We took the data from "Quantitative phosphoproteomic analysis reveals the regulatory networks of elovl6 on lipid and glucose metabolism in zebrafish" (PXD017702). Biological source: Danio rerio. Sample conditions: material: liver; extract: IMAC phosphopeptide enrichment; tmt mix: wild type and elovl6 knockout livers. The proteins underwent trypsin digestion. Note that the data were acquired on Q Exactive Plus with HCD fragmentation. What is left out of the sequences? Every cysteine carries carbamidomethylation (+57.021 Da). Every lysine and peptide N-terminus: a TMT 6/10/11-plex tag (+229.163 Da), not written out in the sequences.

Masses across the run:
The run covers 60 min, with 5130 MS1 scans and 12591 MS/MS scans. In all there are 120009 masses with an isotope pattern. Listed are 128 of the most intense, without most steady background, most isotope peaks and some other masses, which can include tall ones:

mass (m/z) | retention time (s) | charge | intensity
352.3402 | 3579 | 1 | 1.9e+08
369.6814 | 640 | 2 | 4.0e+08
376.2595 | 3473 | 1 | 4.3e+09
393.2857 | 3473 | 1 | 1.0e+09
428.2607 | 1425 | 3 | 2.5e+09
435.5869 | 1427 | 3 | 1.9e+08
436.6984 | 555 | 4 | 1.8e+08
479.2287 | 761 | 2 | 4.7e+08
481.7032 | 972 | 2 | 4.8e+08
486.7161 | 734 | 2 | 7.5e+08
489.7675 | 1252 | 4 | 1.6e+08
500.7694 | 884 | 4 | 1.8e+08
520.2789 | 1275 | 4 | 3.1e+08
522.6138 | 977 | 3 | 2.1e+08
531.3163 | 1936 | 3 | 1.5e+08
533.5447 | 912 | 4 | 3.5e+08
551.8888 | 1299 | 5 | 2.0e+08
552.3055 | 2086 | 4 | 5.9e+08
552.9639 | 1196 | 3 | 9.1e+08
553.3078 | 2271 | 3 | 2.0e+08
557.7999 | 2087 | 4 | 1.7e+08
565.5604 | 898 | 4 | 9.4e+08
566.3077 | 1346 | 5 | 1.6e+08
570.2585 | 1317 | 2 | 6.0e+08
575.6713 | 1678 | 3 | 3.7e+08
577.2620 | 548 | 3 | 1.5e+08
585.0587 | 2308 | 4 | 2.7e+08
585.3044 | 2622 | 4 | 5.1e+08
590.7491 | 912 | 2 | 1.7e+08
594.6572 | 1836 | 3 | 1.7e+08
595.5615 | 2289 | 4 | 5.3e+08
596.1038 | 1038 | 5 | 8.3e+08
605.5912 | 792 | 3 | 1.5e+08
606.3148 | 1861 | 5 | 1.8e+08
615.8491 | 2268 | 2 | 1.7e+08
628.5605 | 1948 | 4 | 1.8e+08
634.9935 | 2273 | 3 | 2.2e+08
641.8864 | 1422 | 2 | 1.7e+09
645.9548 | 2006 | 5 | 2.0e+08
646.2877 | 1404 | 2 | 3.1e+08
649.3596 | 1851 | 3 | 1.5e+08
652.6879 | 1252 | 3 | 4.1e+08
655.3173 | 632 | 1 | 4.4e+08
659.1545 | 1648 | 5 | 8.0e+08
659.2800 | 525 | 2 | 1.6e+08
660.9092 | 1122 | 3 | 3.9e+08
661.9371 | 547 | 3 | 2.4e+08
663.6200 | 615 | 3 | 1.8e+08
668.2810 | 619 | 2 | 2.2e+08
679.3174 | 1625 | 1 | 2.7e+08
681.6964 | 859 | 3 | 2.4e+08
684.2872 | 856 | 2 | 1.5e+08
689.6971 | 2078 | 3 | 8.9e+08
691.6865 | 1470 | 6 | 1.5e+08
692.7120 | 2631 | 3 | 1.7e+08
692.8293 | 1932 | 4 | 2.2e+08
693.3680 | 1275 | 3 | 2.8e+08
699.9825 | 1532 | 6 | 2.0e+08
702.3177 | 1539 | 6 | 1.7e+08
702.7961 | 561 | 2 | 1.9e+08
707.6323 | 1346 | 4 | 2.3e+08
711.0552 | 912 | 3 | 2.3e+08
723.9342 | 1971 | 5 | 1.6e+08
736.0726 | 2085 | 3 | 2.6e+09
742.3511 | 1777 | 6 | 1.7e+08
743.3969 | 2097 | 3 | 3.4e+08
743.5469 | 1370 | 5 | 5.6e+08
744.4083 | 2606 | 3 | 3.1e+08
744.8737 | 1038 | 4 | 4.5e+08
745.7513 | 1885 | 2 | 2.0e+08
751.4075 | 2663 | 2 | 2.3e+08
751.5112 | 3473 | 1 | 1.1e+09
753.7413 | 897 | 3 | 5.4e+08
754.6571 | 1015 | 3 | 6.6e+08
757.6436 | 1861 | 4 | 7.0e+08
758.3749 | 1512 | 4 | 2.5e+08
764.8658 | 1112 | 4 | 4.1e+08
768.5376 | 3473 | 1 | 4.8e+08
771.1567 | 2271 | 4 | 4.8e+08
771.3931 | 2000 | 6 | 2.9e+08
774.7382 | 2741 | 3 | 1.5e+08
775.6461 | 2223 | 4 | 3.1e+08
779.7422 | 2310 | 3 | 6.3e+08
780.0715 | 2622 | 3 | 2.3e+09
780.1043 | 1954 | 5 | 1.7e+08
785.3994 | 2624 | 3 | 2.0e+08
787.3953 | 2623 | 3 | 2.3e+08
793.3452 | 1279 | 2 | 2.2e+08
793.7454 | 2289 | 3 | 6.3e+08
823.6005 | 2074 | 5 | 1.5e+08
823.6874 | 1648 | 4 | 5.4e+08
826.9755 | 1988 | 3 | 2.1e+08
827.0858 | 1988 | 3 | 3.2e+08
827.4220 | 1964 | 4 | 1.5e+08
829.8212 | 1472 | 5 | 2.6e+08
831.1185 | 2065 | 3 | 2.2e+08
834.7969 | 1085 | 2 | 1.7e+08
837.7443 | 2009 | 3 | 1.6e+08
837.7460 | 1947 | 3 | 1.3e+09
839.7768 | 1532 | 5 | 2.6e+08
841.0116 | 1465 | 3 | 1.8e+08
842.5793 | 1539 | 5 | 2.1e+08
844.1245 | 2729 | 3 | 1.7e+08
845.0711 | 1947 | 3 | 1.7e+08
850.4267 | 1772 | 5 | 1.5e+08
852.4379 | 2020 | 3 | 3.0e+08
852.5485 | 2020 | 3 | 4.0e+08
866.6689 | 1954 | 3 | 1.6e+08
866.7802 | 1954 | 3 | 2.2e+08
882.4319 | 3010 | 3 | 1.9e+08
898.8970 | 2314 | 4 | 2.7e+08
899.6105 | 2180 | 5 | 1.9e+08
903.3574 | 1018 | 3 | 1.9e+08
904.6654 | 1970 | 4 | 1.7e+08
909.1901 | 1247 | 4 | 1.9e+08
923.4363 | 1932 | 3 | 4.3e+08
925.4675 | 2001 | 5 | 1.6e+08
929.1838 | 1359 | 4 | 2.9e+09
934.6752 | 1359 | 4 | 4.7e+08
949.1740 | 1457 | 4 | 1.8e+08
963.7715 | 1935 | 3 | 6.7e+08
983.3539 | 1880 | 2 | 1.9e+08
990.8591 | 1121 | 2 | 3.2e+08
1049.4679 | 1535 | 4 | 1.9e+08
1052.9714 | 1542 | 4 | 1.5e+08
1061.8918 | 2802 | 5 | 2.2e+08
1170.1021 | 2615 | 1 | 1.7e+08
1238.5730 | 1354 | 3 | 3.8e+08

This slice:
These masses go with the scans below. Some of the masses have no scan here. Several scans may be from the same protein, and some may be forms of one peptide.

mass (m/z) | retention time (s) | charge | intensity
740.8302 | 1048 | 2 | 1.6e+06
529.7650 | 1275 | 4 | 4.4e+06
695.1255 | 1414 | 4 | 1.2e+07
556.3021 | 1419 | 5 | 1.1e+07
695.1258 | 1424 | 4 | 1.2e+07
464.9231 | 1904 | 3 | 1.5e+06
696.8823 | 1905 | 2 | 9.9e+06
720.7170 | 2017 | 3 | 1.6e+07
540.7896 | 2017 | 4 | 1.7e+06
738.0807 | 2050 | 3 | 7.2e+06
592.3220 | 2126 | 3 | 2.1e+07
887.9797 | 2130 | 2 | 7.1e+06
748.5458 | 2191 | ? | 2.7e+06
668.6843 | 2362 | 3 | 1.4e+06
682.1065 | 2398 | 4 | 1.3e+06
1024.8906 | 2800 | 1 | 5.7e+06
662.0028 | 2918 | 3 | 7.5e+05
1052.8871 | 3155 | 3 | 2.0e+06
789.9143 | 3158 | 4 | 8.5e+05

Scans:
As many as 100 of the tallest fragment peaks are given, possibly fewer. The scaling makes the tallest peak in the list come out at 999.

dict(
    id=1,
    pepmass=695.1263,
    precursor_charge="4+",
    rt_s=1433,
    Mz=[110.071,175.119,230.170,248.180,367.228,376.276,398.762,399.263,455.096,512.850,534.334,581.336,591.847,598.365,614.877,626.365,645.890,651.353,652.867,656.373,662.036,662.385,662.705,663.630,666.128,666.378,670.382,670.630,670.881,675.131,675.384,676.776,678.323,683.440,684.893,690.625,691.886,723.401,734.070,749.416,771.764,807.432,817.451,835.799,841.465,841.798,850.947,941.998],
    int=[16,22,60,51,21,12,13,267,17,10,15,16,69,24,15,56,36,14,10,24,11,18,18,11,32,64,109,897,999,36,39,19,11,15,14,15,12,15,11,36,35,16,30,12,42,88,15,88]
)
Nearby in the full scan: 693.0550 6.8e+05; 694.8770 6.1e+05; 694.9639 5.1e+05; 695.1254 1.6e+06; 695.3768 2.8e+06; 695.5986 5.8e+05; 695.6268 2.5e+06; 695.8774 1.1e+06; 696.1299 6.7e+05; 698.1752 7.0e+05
What each peak is: 175.119 (y1 +R), 399.263 (y5++), 367.228 (b1 +H), 534.334 (b5++), 591.847 (b6++ +D), 656.373 (b7++ +E), 691.886 (b8++ +A), 807.432 (b11++ +SSG), 850.947 (b12++ +S), 683.440 (y4-NH3), 684.893 (y12-H3PO4++), 749.416 (y13-H3PO4++), 941.998 (b14-H3PO4++), 670.630 (precursor-H3PO4++++), 690.625 (precursor-H2O++++), 110.071 (Imm-H), 230.170 (tag ion), 670.881 (precursor-H3PO4++++ isotope)
Ranking: {"HLTKEDEASSGSLS(ph)PPAKR": 0.95}

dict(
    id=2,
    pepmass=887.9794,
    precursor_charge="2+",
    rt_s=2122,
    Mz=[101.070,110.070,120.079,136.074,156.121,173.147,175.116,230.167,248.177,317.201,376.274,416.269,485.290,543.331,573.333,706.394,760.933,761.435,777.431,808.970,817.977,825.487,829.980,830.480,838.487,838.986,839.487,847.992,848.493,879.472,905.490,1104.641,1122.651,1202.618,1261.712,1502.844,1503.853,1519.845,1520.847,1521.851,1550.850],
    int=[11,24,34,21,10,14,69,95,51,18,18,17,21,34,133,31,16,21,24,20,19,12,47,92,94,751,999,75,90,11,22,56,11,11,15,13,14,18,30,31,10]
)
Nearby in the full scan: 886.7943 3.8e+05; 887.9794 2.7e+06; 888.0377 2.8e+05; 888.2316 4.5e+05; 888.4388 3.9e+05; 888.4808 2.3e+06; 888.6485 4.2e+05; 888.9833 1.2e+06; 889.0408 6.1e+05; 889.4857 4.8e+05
What each peak is: 175.116 (y1 +R), 573.333 (y5), 317.201 (b1 +S), 416.269 (b2 +V), 1202.618 (b6), 1261.712 (y9-H3PO4), 485.290 (b3-H3PO4), 1104.641 (b6-H3PO4), 1502.844 (b10-H3PO4), 838.986 (precursor-H3PO4++), 120.079 (Imm-F), 230.167 (tag ion), 839.487 (precursor-H3PO4++ isotope), 1503.853 (b10-H3PO4 isotope)
Ranking: {"SVS(ph)FKDGVLER": 0.99}

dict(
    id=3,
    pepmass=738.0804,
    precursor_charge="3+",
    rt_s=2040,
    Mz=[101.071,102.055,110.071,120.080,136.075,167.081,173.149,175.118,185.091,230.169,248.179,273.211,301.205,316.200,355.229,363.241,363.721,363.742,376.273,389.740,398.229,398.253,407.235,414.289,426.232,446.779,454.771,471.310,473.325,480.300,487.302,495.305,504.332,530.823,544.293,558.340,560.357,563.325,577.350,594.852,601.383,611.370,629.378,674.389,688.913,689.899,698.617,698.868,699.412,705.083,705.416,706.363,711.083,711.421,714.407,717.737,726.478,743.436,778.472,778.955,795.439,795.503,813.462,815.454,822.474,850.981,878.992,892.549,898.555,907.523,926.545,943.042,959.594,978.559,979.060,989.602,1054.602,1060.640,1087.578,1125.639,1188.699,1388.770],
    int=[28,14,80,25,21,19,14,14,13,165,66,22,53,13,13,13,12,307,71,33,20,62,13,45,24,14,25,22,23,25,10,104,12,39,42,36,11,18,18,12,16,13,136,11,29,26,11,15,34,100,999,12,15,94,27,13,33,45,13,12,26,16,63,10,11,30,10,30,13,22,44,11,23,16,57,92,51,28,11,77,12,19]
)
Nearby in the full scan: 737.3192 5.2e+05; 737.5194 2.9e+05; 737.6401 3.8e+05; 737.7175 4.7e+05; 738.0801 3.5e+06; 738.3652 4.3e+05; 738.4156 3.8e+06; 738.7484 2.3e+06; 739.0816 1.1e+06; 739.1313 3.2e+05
What each peak is: none made
Ranking: not identified

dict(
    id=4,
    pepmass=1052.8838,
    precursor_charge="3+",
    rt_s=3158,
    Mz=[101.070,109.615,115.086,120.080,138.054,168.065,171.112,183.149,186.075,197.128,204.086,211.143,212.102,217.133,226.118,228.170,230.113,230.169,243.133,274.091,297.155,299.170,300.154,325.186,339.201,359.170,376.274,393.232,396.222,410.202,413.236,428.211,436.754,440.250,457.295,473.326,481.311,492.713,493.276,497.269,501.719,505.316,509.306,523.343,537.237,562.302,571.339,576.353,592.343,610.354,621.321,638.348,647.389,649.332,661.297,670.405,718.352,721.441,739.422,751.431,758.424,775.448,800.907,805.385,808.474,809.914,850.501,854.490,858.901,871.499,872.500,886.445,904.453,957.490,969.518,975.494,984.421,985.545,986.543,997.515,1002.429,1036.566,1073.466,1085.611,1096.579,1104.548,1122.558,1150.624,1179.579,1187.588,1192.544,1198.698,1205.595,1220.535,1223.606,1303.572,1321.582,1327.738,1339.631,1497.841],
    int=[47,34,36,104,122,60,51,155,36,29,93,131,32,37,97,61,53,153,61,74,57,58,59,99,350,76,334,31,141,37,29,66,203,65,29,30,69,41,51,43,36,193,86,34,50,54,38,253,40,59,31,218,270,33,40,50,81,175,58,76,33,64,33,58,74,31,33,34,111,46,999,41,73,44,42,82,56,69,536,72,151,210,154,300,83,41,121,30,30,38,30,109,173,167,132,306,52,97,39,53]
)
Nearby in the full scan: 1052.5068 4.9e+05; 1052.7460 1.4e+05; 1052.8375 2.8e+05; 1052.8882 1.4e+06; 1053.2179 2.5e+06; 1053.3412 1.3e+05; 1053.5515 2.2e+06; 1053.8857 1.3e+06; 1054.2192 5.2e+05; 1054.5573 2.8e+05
What each peak is: 376.274 (y1 +K), 505.316 (y2 +E), 576.353 (y3 +A), 647.389 (y4 +A), 775.448 (y5 +Q), 872.500 (y6 +P), 436.754 (y6++), 986.543 (y7 +N), 1085.611 (y8 +V), 1198.698 (y9 +I), 1327.738 (y10 +E), 1497.841 (y12 +GL), 562.302 (b4), 649.332 (b5 +S), 1002.429 (b8 +S(ph)SV), 1073.466 (b9 +A), 1220.535 (b10 +F), 1321.582 (b11 +T), 758.424 (y5-NH3), 854.490 (y6-H2O), 969.518 (y7-NH3), 718.352 (b6-H3PO4), 805.385 (b7-H3PO4), 904.453 (b8-H3PO4), 984.421 (b8-H2O), 975.494 (b9-H3PO4), 1122.558 (b10-H3PO4), 1223.606 (b11-H3PO4), 1303.572 (b11-H2O), 1192.544 (a10), 171.112 (internal VA), 183.149 (internal PL-CO), 211.143 (internal PL), 212.102 (internal NP), 226.118 (internal PQ), 243.133 (internal LE), 297.155 (internal PQA), 299.170 (internal LQG), 300.154 (internal GLE), 339.201 (internal PLQ), 396.222 (internal PLQG), 413.236 (internal GLEI), 428.211 (internal QGLE), 440.250 (internal TPLQ), 509.306 (internal PLQGL), 638.348 (internal PLQGLE), 101.070 (Imm-Q), 120.080 (Imm-F), 230.169 (tag ion)
Ranking: {"SSGTSS(ph)SVAFTPLQGLEIVNPQAAEK": 0.85, "SSGTSSS(ph)VAFTPLQGLEIVNPQAAEK": 0.05, "SSGTS(ph)SSVAFTPLQGLEIVNPQAAEK": 0.05}
The site of the modification is ambiguous.

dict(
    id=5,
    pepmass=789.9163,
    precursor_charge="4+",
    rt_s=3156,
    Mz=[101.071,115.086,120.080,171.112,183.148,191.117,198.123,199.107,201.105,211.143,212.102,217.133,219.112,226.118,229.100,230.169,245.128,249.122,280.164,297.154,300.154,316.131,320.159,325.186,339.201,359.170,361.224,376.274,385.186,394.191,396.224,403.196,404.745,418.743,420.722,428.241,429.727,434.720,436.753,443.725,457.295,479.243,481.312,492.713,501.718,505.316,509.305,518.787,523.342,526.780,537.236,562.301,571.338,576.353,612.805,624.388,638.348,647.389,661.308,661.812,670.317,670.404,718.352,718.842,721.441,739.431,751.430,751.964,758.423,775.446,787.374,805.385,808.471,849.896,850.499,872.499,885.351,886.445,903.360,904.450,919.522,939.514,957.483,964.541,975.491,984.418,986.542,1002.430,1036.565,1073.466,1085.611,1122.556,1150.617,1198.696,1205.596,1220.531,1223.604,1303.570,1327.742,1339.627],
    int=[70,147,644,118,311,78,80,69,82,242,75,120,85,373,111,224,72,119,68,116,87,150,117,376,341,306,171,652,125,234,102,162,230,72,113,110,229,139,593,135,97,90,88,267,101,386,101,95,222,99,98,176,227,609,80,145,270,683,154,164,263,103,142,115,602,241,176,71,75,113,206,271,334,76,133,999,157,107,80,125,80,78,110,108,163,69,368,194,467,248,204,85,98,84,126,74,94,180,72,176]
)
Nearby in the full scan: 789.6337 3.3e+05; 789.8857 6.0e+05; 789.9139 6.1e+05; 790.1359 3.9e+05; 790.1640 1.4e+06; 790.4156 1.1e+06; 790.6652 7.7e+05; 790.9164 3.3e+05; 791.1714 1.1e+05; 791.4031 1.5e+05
Same neutral mass as scan 4, at another charge and at about the same time. A modification may sit on another residue here, which would move the fragments between the two sites. Recurring here: that scan's y4, y5, y6, y6++, y7, y8, y9 and y10.
What each peak is: 376.274 (y1 +K), 505.316 (y2 +E), 576.353 (y3 +A), 647.389 (y4 +A), 775.446 (y5 +Q), 872.499 (y6 +P), 436.753 (y6++), 986.542 (y7 +N), 1085.611 (y8 +V), 1198.696 (y9 +I), 1327.742 (y10 +E), 562.301 (b4), 903.360 (b7 +S(ph)SS), 1002.430 (b8 +V), 1073.466 (b9 +A), 1220.531 (b10 +F), 280.164 (y3-NH3++), 758.423 (y5-NH3), 428.241 (y6-NH3++), 718.352 (b6-H3PO4), 805.385 (b7-H3PO4), 885.351 (b7-H2O), 904.450 (b8-H3PO4), 984.418 (b8-H2O), 975.491 (b9-H3PO4), 1122.556 (b10-H3PO4), 1223.604 (b11-H3PO4), 1303.570 (b11-H2O), 171.112 (internal VA), 183.148 (internal PL-CO), 191.117 (internal AF-CO), 198.123 (internal PQ-CO), 199.107 (internal TP), 211.143 (internal PL), 212.102 (internal NP), 219.112 (internal AF), 226.118 (internal PQ), 249.122 (internal FT), 297.154 (internal PQA), 300.154 (internal GLE), 320.159 (internal AFT), 339.201 (internal PLQ), 396.224 (internal PLQG), 509.305 (internal PLQGL), 638.348 (internal PLQGLE), 101.071 (Imm-Q), 120.080 (Imm-F), 230.169 (tag ion)
Ranking: {"SSGTS(ph)SSVAFTPLQGLEIVNPQAAEK": 0.80, "SSGTSS(ph)SVAFTPLQGLEIVNPQAAEK": 0.05}
The site of the modification is ambiguous.

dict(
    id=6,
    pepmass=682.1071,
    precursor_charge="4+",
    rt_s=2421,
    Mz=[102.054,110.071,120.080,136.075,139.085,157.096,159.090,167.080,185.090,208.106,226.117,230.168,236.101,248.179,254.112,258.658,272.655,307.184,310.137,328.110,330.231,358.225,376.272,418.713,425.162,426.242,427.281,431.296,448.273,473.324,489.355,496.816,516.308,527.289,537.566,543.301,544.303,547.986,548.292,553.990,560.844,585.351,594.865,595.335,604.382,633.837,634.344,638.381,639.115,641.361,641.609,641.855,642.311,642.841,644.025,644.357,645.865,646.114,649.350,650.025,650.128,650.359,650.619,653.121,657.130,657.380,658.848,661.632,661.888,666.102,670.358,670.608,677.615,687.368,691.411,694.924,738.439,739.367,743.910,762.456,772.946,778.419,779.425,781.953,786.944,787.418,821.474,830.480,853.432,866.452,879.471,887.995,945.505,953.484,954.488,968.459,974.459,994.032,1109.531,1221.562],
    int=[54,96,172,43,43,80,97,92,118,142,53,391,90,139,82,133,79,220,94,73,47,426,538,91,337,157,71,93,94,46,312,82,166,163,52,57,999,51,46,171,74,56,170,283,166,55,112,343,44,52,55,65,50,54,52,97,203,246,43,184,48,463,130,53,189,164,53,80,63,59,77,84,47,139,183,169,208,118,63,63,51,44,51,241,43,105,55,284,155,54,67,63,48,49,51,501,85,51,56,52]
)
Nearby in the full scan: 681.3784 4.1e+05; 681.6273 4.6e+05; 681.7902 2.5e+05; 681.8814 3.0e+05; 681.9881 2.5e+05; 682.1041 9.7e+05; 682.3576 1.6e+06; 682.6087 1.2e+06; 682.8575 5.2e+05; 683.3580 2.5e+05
What each peak is: 376.272 (y1 +K), 489.355 (y2 +I), 604.382 (y3 +D), 691.411 (y4 +S), 762.456 (y5 +A), 687.368 (y8++ +SKS(ph)), 743.910 (y9++ +L), 879.471 (y12++ +PSS), 358.225 (b1 +Q), 544.303 (b2 +W), 641.361 (b3 +P), 853.432 (b5 +PD), 968.459 (b6 +D), 594.865 (y7-H3PO4++), 638.381 (y8-H3PO4++), 694.924 (y9-H3PO4++), 738.439 (y10-H3PO4++), 778.419 (y10-H2O++), 781.953 (y11-H3PO4++), 830.480 (y12-H3PO4++), 887.995 (y13-H3PO4++), 945.505 (y14-H3PO4++), 994.032 (y15-H3PO4++), 1221.562 (b9-H2O), 330.231 (a1), 516.308 (a2), 157.096 (internal PS-CO), 167.080 (internal PS-H2O), 185.090 (internal PS), 310.137 (internal PPD), 328.110 (internal PDD), 425.162 (internal PPDD), 159.090 (Imm-W), 230.168 (tag ion)
Ranking: {"QWPPDDPSSLSKS(ph)ASDIK": 0.95}

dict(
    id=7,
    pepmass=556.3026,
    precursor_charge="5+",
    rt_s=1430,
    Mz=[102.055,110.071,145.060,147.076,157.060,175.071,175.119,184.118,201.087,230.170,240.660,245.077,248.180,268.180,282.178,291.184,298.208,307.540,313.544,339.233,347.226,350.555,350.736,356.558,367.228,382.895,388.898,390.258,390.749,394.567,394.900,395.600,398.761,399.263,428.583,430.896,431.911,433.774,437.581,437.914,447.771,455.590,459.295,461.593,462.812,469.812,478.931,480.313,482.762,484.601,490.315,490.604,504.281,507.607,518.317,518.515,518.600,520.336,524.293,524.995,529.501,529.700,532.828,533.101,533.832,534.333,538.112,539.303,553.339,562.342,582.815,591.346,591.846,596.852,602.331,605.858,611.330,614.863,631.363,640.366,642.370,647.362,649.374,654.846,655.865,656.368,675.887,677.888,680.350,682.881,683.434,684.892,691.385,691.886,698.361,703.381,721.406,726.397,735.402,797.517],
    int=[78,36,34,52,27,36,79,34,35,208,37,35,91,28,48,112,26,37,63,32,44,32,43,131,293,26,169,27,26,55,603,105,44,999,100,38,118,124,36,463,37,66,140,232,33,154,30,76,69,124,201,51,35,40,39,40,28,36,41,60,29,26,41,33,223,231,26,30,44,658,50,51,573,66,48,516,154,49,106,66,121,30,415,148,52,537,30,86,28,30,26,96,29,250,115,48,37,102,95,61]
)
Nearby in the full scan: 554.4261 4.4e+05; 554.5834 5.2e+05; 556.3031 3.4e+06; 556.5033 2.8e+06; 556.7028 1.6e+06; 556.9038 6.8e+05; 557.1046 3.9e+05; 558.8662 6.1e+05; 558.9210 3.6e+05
Same neutral mass as scan 1, in a different charge state and at about the same time. The peaks in common include scan 1's b1, b5++, b6++, b7++, b8++, y1 and y5++.
What each peak is: 175.119 (y1 +R), 350.736 (y4++ +PAK), 797.517 (y5 +P), 399.263 (y5++), 482.762 (y6++ +S(ph)), 539.303 (y7++ +L), 582.815 (y8++ +S), 611.330 (y9++ +G), 654.846 (y10++ +S), 698.361 (y11++ +S), 367.228 (b1 +H), 184.118 (b1++), 480.313 (b2 +L), 240.660 (b2++), 291.184 (b3++ +T), 469.812 (b4++ +K), 313.544 (b4+++), 534.333 (b5++ +E), 356.558 (b5+++), 591.846 (b6++ +D), 394.900 (b6+++), 656.368 (b7++ +E), 437.914 (b7+++), 691.886 (b8++ +A), 461.593 (b8+++), 735.402 (b9++ +S), 490.604 (b9+++), 683.434 (y4-NH3), 390.749 (y5-NH3++), 433.774 (y6-H3PO4++), 490.315 (y7-H3PO4++), 533.832 (y8-H3PO4++), 562.342 (y9-H3PO4++), 602.331 (y9-H2O++), 605.858 (y10-H3PO4++), 649.374 (y11-H3PO4++), 684.892 (y12-H3PO4++), 282.178 (b3-H2O++), 647.362 (b7-H2O++), 682.881 (b8-H2O++), 726.397 (b9-H2O++), 339.233 (a1), 145.060 (internal SG), 147.076 (internal SS-CO), 157.060 (internal SS-H2O), 175.071 (internal SS), 201.087 (internal EA), 245.077 (internal ED), 703.381 (internal TKED), 102.055 (Imm-E), 110.071 (Imm-H), 230.170 (tag ion)
Ranking: {"HLTKEDEASSGSLS(ph)PPAKR": 0.99}

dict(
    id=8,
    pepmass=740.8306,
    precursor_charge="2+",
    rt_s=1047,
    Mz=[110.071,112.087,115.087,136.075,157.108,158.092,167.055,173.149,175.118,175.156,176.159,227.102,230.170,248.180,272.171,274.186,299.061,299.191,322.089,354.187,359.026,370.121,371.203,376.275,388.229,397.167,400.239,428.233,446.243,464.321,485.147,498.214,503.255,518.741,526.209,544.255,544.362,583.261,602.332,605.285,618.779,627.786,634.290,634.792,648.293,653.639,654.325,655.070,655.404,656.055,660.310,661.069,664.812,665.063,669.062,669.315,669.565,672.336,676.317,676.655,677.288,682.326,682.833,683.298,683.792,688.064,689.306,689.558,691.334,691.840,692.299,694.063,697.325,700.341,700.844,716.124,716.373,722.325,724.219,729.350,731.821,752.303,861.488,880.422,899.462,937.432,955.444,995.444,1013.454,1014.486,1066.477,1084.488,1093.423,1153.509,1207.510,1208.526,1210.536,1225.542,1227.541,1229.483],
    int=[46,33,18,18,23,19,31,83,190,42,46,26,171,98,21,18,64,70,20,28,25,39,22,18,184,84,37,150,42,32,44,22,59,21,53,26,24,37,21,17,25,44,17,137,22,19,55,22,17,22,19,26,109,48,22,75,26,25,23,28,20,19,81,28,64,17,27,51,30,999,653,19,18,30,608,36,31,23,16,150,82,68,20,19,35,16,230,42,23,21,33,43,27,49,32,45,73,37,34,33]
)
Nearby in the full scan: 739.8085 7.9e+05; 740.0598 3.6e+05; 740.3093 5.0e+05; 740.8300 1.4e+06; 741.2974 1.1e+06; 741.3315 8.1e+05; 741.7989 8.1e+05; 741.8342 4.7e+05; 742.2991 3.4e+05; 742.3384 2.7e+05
What each peak is: 175.118 (y1 +R), 274.186 (y2 +V), 388.229 (y3 +N), 503.255 (y4 +D), 729.350 (y6 +PE), 955.444 (y8 +PE), 1084.488 (y9 +E), 397.167 (b1 +S(ph)), 526.209 (b2 +E), 752.303 (b4 +PE), 1093.423 (b7 +PED), 157.108 (y1-H2O), 158.092 (y1-NH3), 371.203 (y3-NH3), 937.432 (y8-H2O), 1066.477 (y9-H2O), 428.233 (b2-H3PO4), 654.325 (b4-H3PO4), 880.422 (b6-H3PO4), 995.444 (b7-H3PO4), 498.214 (a2), 691.840 (precursor-H3PO4++), 731.821 (precursor-H2O++), 112.087 (Imm-R-NH3), 230.170 (tag ion)
Ranking: {"S(ph)EPEPEDNVR": 0.99}

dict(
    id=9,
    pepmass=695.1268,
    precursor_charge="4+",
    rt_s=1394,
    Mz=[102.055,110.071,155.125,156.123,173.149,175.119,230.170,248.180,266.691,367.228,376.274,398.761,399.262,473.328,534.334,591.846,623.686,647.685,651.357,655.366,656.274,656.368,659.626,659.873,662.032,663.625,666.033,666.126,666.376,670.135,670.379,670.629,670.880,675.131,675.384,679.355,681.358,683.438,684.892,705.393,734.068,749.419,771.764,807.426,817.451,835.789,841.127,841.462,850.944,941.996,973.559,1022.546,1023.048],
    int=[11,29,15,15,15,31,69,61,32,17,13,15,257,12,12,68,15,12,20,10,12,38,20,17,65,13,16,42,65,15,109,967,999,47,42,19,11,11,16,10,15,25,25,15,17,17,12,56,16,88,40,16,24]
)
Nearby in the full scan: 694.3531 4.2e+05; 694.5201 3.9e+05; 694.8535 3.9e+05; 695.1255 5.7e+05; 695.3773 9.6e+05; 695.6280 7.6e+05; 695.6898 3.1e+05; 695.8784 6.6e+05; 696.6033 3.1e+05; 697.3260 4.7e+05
The same neutral mass as scan 7, at another charge. Shared peaks include scan 7's b1, b5++, b6++, b7++, y1 and y5++.
What each peak is: 175.119 (y1 +R), 266.691 (y2++ +K), 399.262 (y5++ +PPA), 367.228 (b1 +H), 534.334 (b5++), 591.846 (b6++ +D), 656.368 (b7++ +E), 807.426 (b11++), 850.944 (b12++ +S), 683.438 (y4-NH3), 684.892 (y12-H3PO4++), 749.419 (y13-H3PO4++), 941.996 (b14-H3PO4++), 670.629 (precursor-H3PO4++++), 102.055 (Imm-E), 110.071 (Imm-H), 230.170 (tag ion), 670.880 (precursor-H3PO4++++ isotope)
Ranking: {"HLTKEDEASSGSLS(ph)PPAKR": 0.95}

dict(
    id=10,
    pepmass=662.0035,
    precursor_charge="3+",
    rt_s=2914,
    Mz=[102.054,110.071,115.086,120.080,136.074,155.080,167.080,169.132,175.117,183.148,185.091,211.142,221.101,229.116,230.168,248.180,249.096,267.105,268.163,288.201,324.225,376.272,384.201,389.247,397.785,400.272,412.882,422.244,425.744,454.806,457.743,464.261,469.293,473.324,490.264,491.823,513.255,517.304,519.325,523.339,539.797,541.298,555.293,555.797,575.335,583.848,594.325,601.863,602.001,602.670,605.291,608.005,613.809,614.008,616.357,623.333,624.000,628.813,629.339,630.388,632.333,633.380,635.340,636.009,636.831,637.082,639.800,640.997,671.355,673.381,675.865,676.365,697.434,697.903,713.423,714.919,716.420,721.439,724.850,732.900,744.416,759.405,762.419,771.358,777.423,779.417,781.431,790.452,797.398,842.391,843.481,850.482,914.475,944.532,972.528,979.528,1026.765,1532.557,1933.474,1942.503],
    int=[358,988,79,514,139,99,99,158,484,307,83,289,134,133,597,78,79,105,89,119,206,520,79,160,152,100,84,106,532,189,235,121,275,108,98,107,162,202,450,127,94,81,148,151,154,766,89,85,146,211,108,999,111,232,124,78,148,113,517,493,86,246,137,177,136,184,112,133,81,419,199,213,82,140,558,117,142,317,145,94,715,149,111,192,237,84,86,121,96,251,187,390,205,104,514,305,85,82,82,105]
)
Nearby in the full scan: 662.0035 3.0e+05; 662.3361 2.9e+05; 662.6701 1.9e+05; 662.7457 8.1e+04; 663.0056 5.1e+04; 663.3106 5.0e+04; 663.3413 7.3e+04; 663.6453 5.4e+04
What each peak is: 175.117 (y1 +R), 288.201 (y2 +L), 389.247 (y3 +T), 517.304 (y4 +Q), 630.388 (y5 +L), 777.423 (y6 +M(ox)), 914.475 (y7 +H), 457.743 (y7++), 400.272 (b2 +AV), 771.358 (b5 +S(ph)FG), 842.391 (b6 +A), 713.423 (y6-CH4SO), 759.405 (y6-H2O), 850.482 (y7-CH4SO), 425.744 (y7-CH4SO++), 979.528 (y8-CH4SO), 513.255 (y8-H2O++), 469.293 (b3-H3PO4), 616.357 (b4-H3PO4), 673.381 (b5-H3PO4), 744.416 (b6-H3PO4), 843.481 (b7-H3PO4), 972.528 (b8-H3PO4), 555.293 (b9-H3PO4++), 628.813 (b10-H3PO4++), 629.339 (precursor-H3PO4+++), 102.054 (Imm-E), 110.071 (Imm-H), 120.080 (Imm-F), 230.168 (tag ion), 555.797 (b9-H3PO4++ isotope)
Ranking: {"AVS(ph)FGAVEHM(ox)LQTLR": 0.99}

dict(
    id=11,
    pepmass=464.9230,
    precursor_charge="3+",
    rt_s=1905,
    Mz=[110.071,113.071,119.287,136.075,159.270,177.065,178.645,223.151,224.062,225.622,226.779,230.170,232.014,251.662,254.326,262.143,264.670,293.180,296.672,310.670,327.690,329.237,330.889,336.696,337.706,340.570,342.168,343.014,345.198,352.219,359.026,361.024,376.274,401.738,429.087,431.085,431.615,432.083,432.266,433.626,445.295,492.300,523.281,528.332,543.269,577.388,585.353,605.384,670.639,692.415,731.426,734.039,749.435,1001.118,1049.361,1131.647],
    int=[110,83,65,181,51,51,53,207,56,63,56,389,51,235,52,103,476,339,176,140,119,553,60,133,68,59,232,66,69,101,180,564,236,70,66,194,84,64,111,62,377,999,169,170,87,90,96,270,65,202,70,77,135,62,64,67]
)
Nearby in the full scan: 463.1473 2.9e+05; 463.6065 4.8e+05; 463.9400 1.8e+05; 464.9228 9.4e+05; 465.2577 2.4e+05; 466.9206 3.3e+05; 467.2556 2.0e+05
What each peak is: 376.274 (y1 +K), 543.269 (y2 +S(ph)), 329.237 (b1 +V), 492.300 (b2 +Y), 605.384 (b3 +I), 692.415 (b4 +S), 749.435 (b5 +G), 445.295 (y2-H3PO4), 223.151 (y2-H3PO4++), 342.168 (y4-H2O++), 731.426 (b5-H2O), 577.388 (a3), 432.266 (precursor-H3PO4+++), 136.075 (Imm-Y), 230.170 (tag ion)
Ranking: {"VYISGTS(ph)K": 0.99}

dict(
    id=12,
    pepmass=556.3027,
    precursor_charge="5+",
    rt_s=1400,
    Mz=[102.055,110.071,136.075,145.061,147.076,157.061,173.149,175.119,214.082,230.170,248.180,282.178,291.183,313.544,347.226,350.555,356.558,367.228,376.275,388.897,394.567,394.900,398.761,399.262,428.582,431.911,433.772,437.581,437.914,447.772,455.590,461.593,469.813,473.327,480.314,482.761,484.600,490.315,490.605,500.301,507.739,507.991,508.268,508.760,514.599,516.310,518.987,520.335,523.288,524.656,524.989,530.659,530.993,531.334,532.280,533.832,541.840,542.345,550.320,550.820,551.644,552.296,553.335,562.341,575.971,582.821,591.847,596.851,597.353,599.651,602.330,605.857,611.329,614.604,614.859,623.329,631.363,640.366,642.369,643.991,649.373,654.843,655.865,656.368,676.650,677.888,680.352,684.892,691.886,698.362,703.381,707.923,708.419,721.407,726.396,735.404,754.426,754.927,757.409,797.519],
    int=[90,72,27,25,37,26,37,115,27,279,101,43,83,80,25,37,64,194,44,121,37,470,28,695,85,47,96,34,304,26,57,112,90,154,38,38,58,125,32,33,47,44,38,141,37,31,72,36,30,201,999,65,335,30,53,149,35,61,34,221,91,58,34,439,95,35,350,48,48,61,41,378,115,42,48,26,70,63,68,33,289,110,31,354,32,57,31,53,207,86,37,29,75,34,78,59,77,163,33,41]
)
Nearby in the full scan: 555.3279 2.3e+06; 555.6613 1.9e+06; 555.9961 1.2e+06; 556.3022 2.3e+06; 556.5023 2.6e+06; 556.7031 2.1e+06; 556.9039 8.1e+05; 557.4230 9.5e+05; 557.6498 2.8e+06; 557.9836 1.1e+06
The same precursor as scan 7. Shared peaks include that scan's y1, y5, y5++, y6++, y8++, y9++, y10++ and y11++.
What each peak is: 175.119 (y1 +R), 797.519 (y5), 399.262 (y5++), 482.761 (y6++ +S(ph)), 582.821 (y8++ +SL), 611.329 (y9++ +G), 654.843 (y10++ +S), 698.362 (y11++ +S), 367.228 (b1 +H), 480.314 (b2 +L), 291.183 (b3++ +T), 469.813 (b4++ +K), 313.544 (b4+++), 356.558 (b5+++ +E), 591.847 (b6++ +D), 394.900 (b6+++), 656.368 (b7++ +E), 437.914 (b7+++), 691.886 (b8++ +A), 461.593 (b8+++), 735.404 (b9++ +S), 490.605 (b9+++), 433.772 (y6-H3PO4++), 490.315 (y7-H3PO4++), 533.832 (y8-H3PO4++), 562.341 (y9-H3PO4++), 602.330 (y9-H2O++), 605.857 (y10-H3PO4++), 649.373 (y11-H3PO4++), 684.892 (y12-H3PO4++), 282.178 (b3-H2O++), 726.396 (b9-H2O++), 145.061 (internal SG), 703.381 (internal TKED), 102.055 (Imm-E), 110.071 (Imm-H), 230.170 (tag ion)
Ranking: {"HLTKEDEASSGSLS(ph)PPAKR": 0.99}

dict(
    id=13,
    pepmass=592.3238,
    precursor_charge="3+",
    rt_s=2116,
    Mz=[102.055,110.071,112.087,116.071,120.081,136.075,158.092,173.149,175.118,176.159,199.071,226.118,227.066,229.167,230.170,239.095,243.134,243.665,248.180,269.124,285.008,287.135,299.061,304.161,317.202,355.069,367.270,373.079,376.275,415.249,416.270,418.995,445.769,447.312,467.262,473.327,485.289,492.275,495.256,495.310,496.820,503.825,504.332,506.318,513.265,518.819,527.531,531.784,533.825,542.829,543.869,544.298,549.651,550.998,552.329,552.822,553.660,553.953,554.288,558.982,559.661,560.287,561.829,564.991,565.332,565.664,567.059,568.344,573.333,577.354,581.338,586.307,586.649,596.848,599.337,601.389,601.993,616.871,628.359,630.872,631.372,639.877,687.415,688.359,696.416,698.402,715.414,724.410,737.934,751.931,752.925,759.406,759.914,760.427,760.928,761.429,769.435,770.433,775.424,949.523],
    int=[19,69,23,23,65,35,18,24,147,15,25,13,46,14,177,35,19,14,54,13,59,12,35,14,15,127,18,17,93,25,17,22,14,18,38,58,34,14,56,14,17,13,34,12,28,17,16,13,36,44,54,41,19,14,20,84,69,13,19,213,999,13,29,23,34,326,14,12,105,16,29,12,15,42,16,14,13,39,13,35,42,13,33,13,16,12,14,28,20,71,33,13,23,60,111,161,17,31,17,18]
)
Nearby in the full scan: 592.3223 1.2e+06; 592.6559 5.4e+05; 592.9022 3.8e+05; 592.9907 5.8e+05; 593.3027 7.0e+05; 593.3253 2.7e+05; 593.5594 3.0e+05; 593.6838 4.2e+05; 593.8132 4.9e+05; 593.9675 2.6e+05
Same neutral mass as scan 2, at another charge and at about the same time. Recurring here: scan 2's b1, b2, y1 and y5.
What each peak is: 175.118 (y1 +R), 304.161 (y2 +E), 573.333 (y5 +GVL), 688.359 (y6 +D), 596.848 (y8++ +FK), 317.202 (b1 +S), 416.270 (b2 +V), 544.298 (b5++ +S(ph)FK), 158.092 (y1-NH3), 287.135 (y2-NH3), 485.289 (b3-H3PO4), 495.310 (b5-H3PO4++), 552.822 (b6-H3PO4++), 581.338 (b7-H3PO4++), 630.872 (b8-H3PO4++), 687.415 (b9-H3PO4++), 751.931 (b10-H3PO4++), 559.661 (precursor-H3PO4+++), 586.649 (precursor-NH3+++), 102.055 (Imm-E), 112.087 (Imm-R-NH3), 120.081 (Imm-F), 230.170 (tag ion), 631.372 (b8-H3PO4++ isotope)
Ranking: {"SVS(ph)FKDGVLER": 0.98}

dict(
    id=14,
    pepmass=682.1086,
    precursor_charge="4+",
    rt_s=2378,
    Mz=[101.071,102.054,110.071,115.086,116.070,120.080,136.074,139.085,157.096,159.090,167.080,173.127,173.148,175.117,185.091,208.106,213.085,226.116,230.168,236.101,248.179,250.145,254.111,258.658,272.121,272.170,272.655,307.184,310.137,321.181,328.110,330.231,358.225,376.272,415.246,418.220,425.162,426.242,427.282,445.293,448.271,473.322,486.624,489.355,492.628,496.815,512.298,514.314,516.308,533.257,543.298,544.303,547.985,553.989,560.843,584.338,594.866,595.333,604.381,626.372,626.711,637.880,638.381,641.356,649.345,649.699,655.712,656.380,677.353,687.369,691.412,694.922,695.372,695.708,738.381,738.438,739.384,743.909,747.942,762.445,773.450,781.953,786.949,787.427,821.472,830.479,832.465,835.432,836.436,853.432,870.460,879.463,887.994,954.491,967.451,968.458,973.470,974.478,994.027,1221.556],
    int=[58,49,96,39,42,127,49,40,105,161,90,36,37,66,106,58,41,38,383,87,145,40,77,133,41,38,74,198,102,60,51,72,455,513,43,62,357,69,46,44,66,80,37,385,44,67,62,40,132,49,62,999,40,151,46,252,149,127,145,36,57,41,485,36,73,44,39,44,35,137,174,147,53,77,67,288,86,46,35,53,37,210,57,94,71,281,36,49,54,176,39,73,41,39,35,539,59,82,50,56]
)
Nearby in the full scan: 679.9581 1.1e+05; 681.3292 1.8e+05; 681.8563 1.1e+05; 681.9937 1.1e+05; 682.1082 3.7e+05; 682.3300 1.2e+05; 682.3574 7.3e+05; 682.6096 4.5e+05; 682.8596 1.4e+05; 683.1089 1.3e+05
Same precursor as scan 6. The peaks in common include scan 6's y1, y2, y3, y4, y5, y8++, y9++ and y12++.
What each peak is: 376.272 (y1 +K), 489.355 (y2 +I), 604.381 (y3 +D), 691.412 (y4 +S), 762.445 (y5 +A), 687.369 (y8++ +SKS(ph)), 743.909 (y9++ +L), 787.427 (y10++ +S), 879.463 (y12++ +PS), 358.225 (b1 +Q), 544.303 (b2 +W), 641.356 (b3 +P), 853.432 (b5 +PD), 968.458 (b6 +D), 594.866 (y7-H3PO4++), 638.381 (y8-H3PO4++), 694.922 (y9-H3PO4++), 738.438 (y10-H3PO4++), 781.953 (y11-H3PO4++), 830.479 (y12-H3PO4++), 870.460 (y12-H2O++), 887.994 (y13-H3PO4++), 994.027 (y15-H3PO4++), 1221.556 (b9-H2O), 973.470 (b13-H2O++), 330.231 (a1), 516.308 (a2), 157.096 (internal PS-CO), 167.080 (internal PS-H2O), 185.091 (internal PS), 213.085 (internal PD), 254.111 (internal PSS-H2O), 272.121 (internal PSS), 310.137 (internal PPD), 328.110 (internal PDD), 425.162 (internal PPDD), 427.282 (internal SK-H2O), 445.293 (internal SK), 101.071 (Imm-Q), 159.090 (Imm-W), 230.168 (tag ion)
Ranking: {"QWPPDDPSSLSKS(ph)ASDIK": 0.95}

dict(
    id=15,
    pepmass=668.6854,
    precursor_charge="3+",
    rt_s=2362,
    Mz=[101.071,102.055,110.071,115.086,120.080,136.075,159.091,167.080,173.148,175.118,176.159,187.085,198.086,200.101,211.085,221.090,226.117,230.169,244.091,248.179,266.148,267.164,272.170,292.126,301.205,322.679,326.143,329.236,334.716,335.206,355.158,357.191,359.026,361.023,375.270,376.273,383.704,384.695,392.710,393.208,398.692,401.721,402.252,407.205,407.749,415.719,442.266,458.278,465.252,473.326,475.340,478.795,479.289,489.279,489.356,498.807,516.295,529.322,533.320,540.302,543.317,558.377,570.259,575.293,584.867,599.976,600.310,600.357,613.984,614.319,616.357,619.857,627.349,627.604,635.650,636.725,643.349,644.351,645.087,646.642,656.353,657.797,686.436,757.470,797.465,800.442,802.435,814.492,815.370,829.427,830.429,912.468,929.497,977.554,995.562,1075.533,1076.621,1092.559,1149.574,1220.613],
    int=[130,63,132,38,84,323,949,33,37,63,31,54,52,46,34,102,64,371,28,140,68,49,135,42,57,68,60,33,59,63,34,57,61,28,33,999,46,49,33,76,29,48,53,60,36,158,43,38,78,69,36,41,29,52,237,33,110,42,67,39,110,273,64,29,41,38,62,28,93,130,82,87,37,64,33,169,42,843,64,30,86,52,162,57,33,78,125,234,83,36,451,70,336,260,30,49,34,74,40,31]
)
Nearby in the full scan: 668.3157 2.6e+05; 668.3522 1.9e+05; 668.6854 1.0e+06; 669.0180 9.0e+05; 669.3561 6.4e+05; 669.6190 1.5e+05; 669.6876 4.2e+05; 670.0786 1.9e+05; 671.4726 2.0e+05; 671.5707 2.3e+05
What each peak is: 376.273 (y1 +K), 489.356 (y2 +I), 656.353 (y3 +S(ph)), 392.710 (y4++ +Q), 912.468 (y6 +GA), 1075.533 (y7 +Y), 301.205 (b1 +A), 402.252 (b2 +T), 516.295 (b3 +N), 644.351 (b4 +Q), 830.429 (b5 +W), 929.497 (b6 +V), 1092.559 (b7 +Y), 1149.574 (b8 +G), 1220.613 (b9 +A), 558.377 (y3-H3PO4), 686.436 (y4-H3PO4), 383.704 (y4-H2O++), 757.470 (y5-H3PO4), 814.492 (y6-H3PO4), 407.749 (y6-H3PO4++), 977.554 (y7-H3PO4), 489.279 (y7-H3PO4++), 1076.621 (y8-H3PO4), 616.357 (a4), 802.435 (a5), 200.101 (internal AQ), 221.090 (internal YG), 292.126 (internal YGA), 101.071 (Imm-Q), 136.075 (Imm-Y), 159.091 (Imm-W), 230.169 (tag ion)
Ranking: {"ATNQWVYGAQS(ph)IK": 0.99}

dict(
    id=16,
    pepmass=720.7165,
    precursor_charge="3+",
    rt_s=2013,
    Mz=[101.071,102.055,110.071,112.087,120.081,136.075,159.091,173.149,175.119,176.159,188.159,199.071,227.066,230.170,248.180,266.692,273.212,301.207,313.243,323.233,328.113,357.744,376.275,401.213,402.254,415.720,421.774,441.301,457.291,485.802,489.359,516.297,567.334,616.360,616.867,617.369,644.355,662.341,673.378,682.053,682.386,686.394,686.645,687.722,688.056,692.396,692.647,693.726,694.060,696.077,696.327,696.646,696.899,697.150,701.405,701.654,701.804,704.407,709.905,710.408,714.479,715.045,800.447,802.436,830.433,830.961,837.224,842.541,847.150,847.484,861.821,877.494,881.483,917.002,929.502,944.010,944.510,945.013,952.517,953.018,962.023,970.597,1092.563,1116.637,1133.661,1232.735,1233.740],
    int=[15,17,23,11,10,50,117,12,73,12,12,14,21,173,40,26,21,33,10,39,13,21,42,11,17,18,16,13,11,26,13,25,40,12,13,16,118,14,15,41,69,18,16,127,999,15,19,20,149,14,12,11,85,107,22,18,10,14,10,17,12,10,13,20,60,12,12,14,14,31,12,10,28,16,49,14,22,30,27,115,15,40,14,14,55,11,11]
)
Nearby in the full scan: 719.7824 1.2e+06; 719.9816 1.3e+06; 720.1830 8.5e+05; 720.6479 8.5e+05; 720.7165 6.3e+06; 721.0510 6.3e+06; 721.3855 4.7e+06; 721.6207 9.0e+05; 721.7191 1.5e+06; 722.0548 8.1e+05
Relative to scan 15, this peptide measures about 156.09 Da heavier. Recurring here: scan 15's b1, b2, b3, b4, b5, b6 and b7.
What each peak is: 175.119 (y1 +R), 266.692 (y2++ +K), 323.233 (y3++ +I), 301.207 (b1 +A), 402.254 (b2 +T), 516.297 (b3 +N), 644.355 (b4 +Q), 830.433 (b5 +W), 929.502 (b6 +V), 1092.563 (b7 +Y), 714.479 (y4-H3PO4), 357.744 (y4-H3PO4++), 842.541 (y5-H3PO4), 421.774 (y5-H3PO4++), 457.291 (y6-H3PO4++), 970.597 (y7-H3PO4), 485.802 (y7-H3PO4++), 1133.661 (y8-H3PO4), 567.334 (y8-H3PO4++), 1232.735 (y9-H3PO4), 616.867 (y9-H3PO4++), 709.905 (y10-H3PO4++), 830.961 (y12-H3PO4++), 881.483 (y13-H3PO4++), 273.212 (a1), 616.360 (a4), 802.436 (a5), 688.056 (precursor-H3PO4+++), 715.045 (precursor-NH3+++), 101.071 (Imm-Q), 112.087 (Imm-R-NH3), 136.075 (Imm-Y), 159.091 (Imm-W), 230.170 (tag ion), 617.369 (y9-H3PO4++ isotope), 710.408 (y10-H3PO4++ isotope), 1233.740 (y9-H3PO4 isotope)
Ranking: {"ATNQWVYGAQS(ph)IKR": 0.99}

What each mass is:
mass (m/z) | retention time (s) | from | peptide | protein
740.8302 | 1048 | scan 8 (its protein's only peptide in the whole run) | S(ph)EPEPEDNVR | xrn2 (rests on one peptide)
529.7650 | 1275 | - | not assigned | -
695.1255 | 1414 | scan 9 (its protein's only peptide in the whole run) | HLTKEDEASSGSLS(ph)PPAKR | acss2 (rests on one peptide)
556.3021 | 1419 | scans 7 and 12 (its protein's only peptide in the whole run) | HLTKEDEASSGSLS(ph)PPAKR | acss2 (rests on one peptide)
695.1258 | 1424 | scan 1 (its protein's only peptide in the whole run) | HLTKEDEASSGSLS(ph)PPAKR | acss2 (rests on one peptide)
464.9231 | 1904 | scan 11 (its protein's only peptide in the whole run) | VYISGTS(ph)K | gja12.1 (rests on one peptide)
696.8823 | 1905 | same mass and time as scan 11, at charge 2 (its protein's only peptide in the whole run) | VYISGTS(ph)K | gja12.1 (rests on one peptide)
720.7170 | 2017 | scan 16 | ATNQWVYGAQS(ph)IKR | hemgn
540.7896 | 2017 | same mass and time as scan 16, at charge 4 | ATNQWVYGAQS(ph)IKR | hemgn
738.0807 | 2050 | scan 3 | not assigned | -
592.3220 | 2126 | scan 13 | SVS(ph)FKDGVLER | dst
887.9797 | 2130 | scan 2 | SVS(ph)FKDGVLER | dst
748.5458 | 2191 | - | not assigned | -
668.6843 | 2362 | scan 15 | ATNQWVYGAQS(ph)IK | hemgn
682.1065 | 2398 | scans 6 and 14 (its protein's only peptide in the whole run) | QWPPDDPSSLSKS(ph)ASDIK | arhgap1 (rests on one peptide)
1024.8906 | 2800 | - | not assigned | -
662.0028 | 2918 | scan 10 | AVS(ph)FGAVEHM(ox)LQTLR | dst
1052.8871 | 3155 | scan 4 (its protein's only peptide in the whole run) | SSGTSS(ph)SVAFTPLQGLEIVNPQAAEK (site uncertain) | prpf31 (rests on one peptide)
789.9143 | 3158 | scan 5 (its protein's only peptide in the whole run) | SSGTS(ph)SSVAFTPLQGLEIVNPQAAEK (site uncertain) | prpf31 (rests on one peptide)

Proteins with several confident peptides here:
- Scans 2, 10 and 13: 2 peptides of Dystonin isoform X11 (dst, A0AC58H3J0). These scans cover residues 128-138 and 148-162 of its 8138 residues.
- Scans 15 and 16: 2 peptides of Hemogen isoform X1 (hemgn, A0AC58JLW9). These scans cover residues 43-56 of its 198 residues.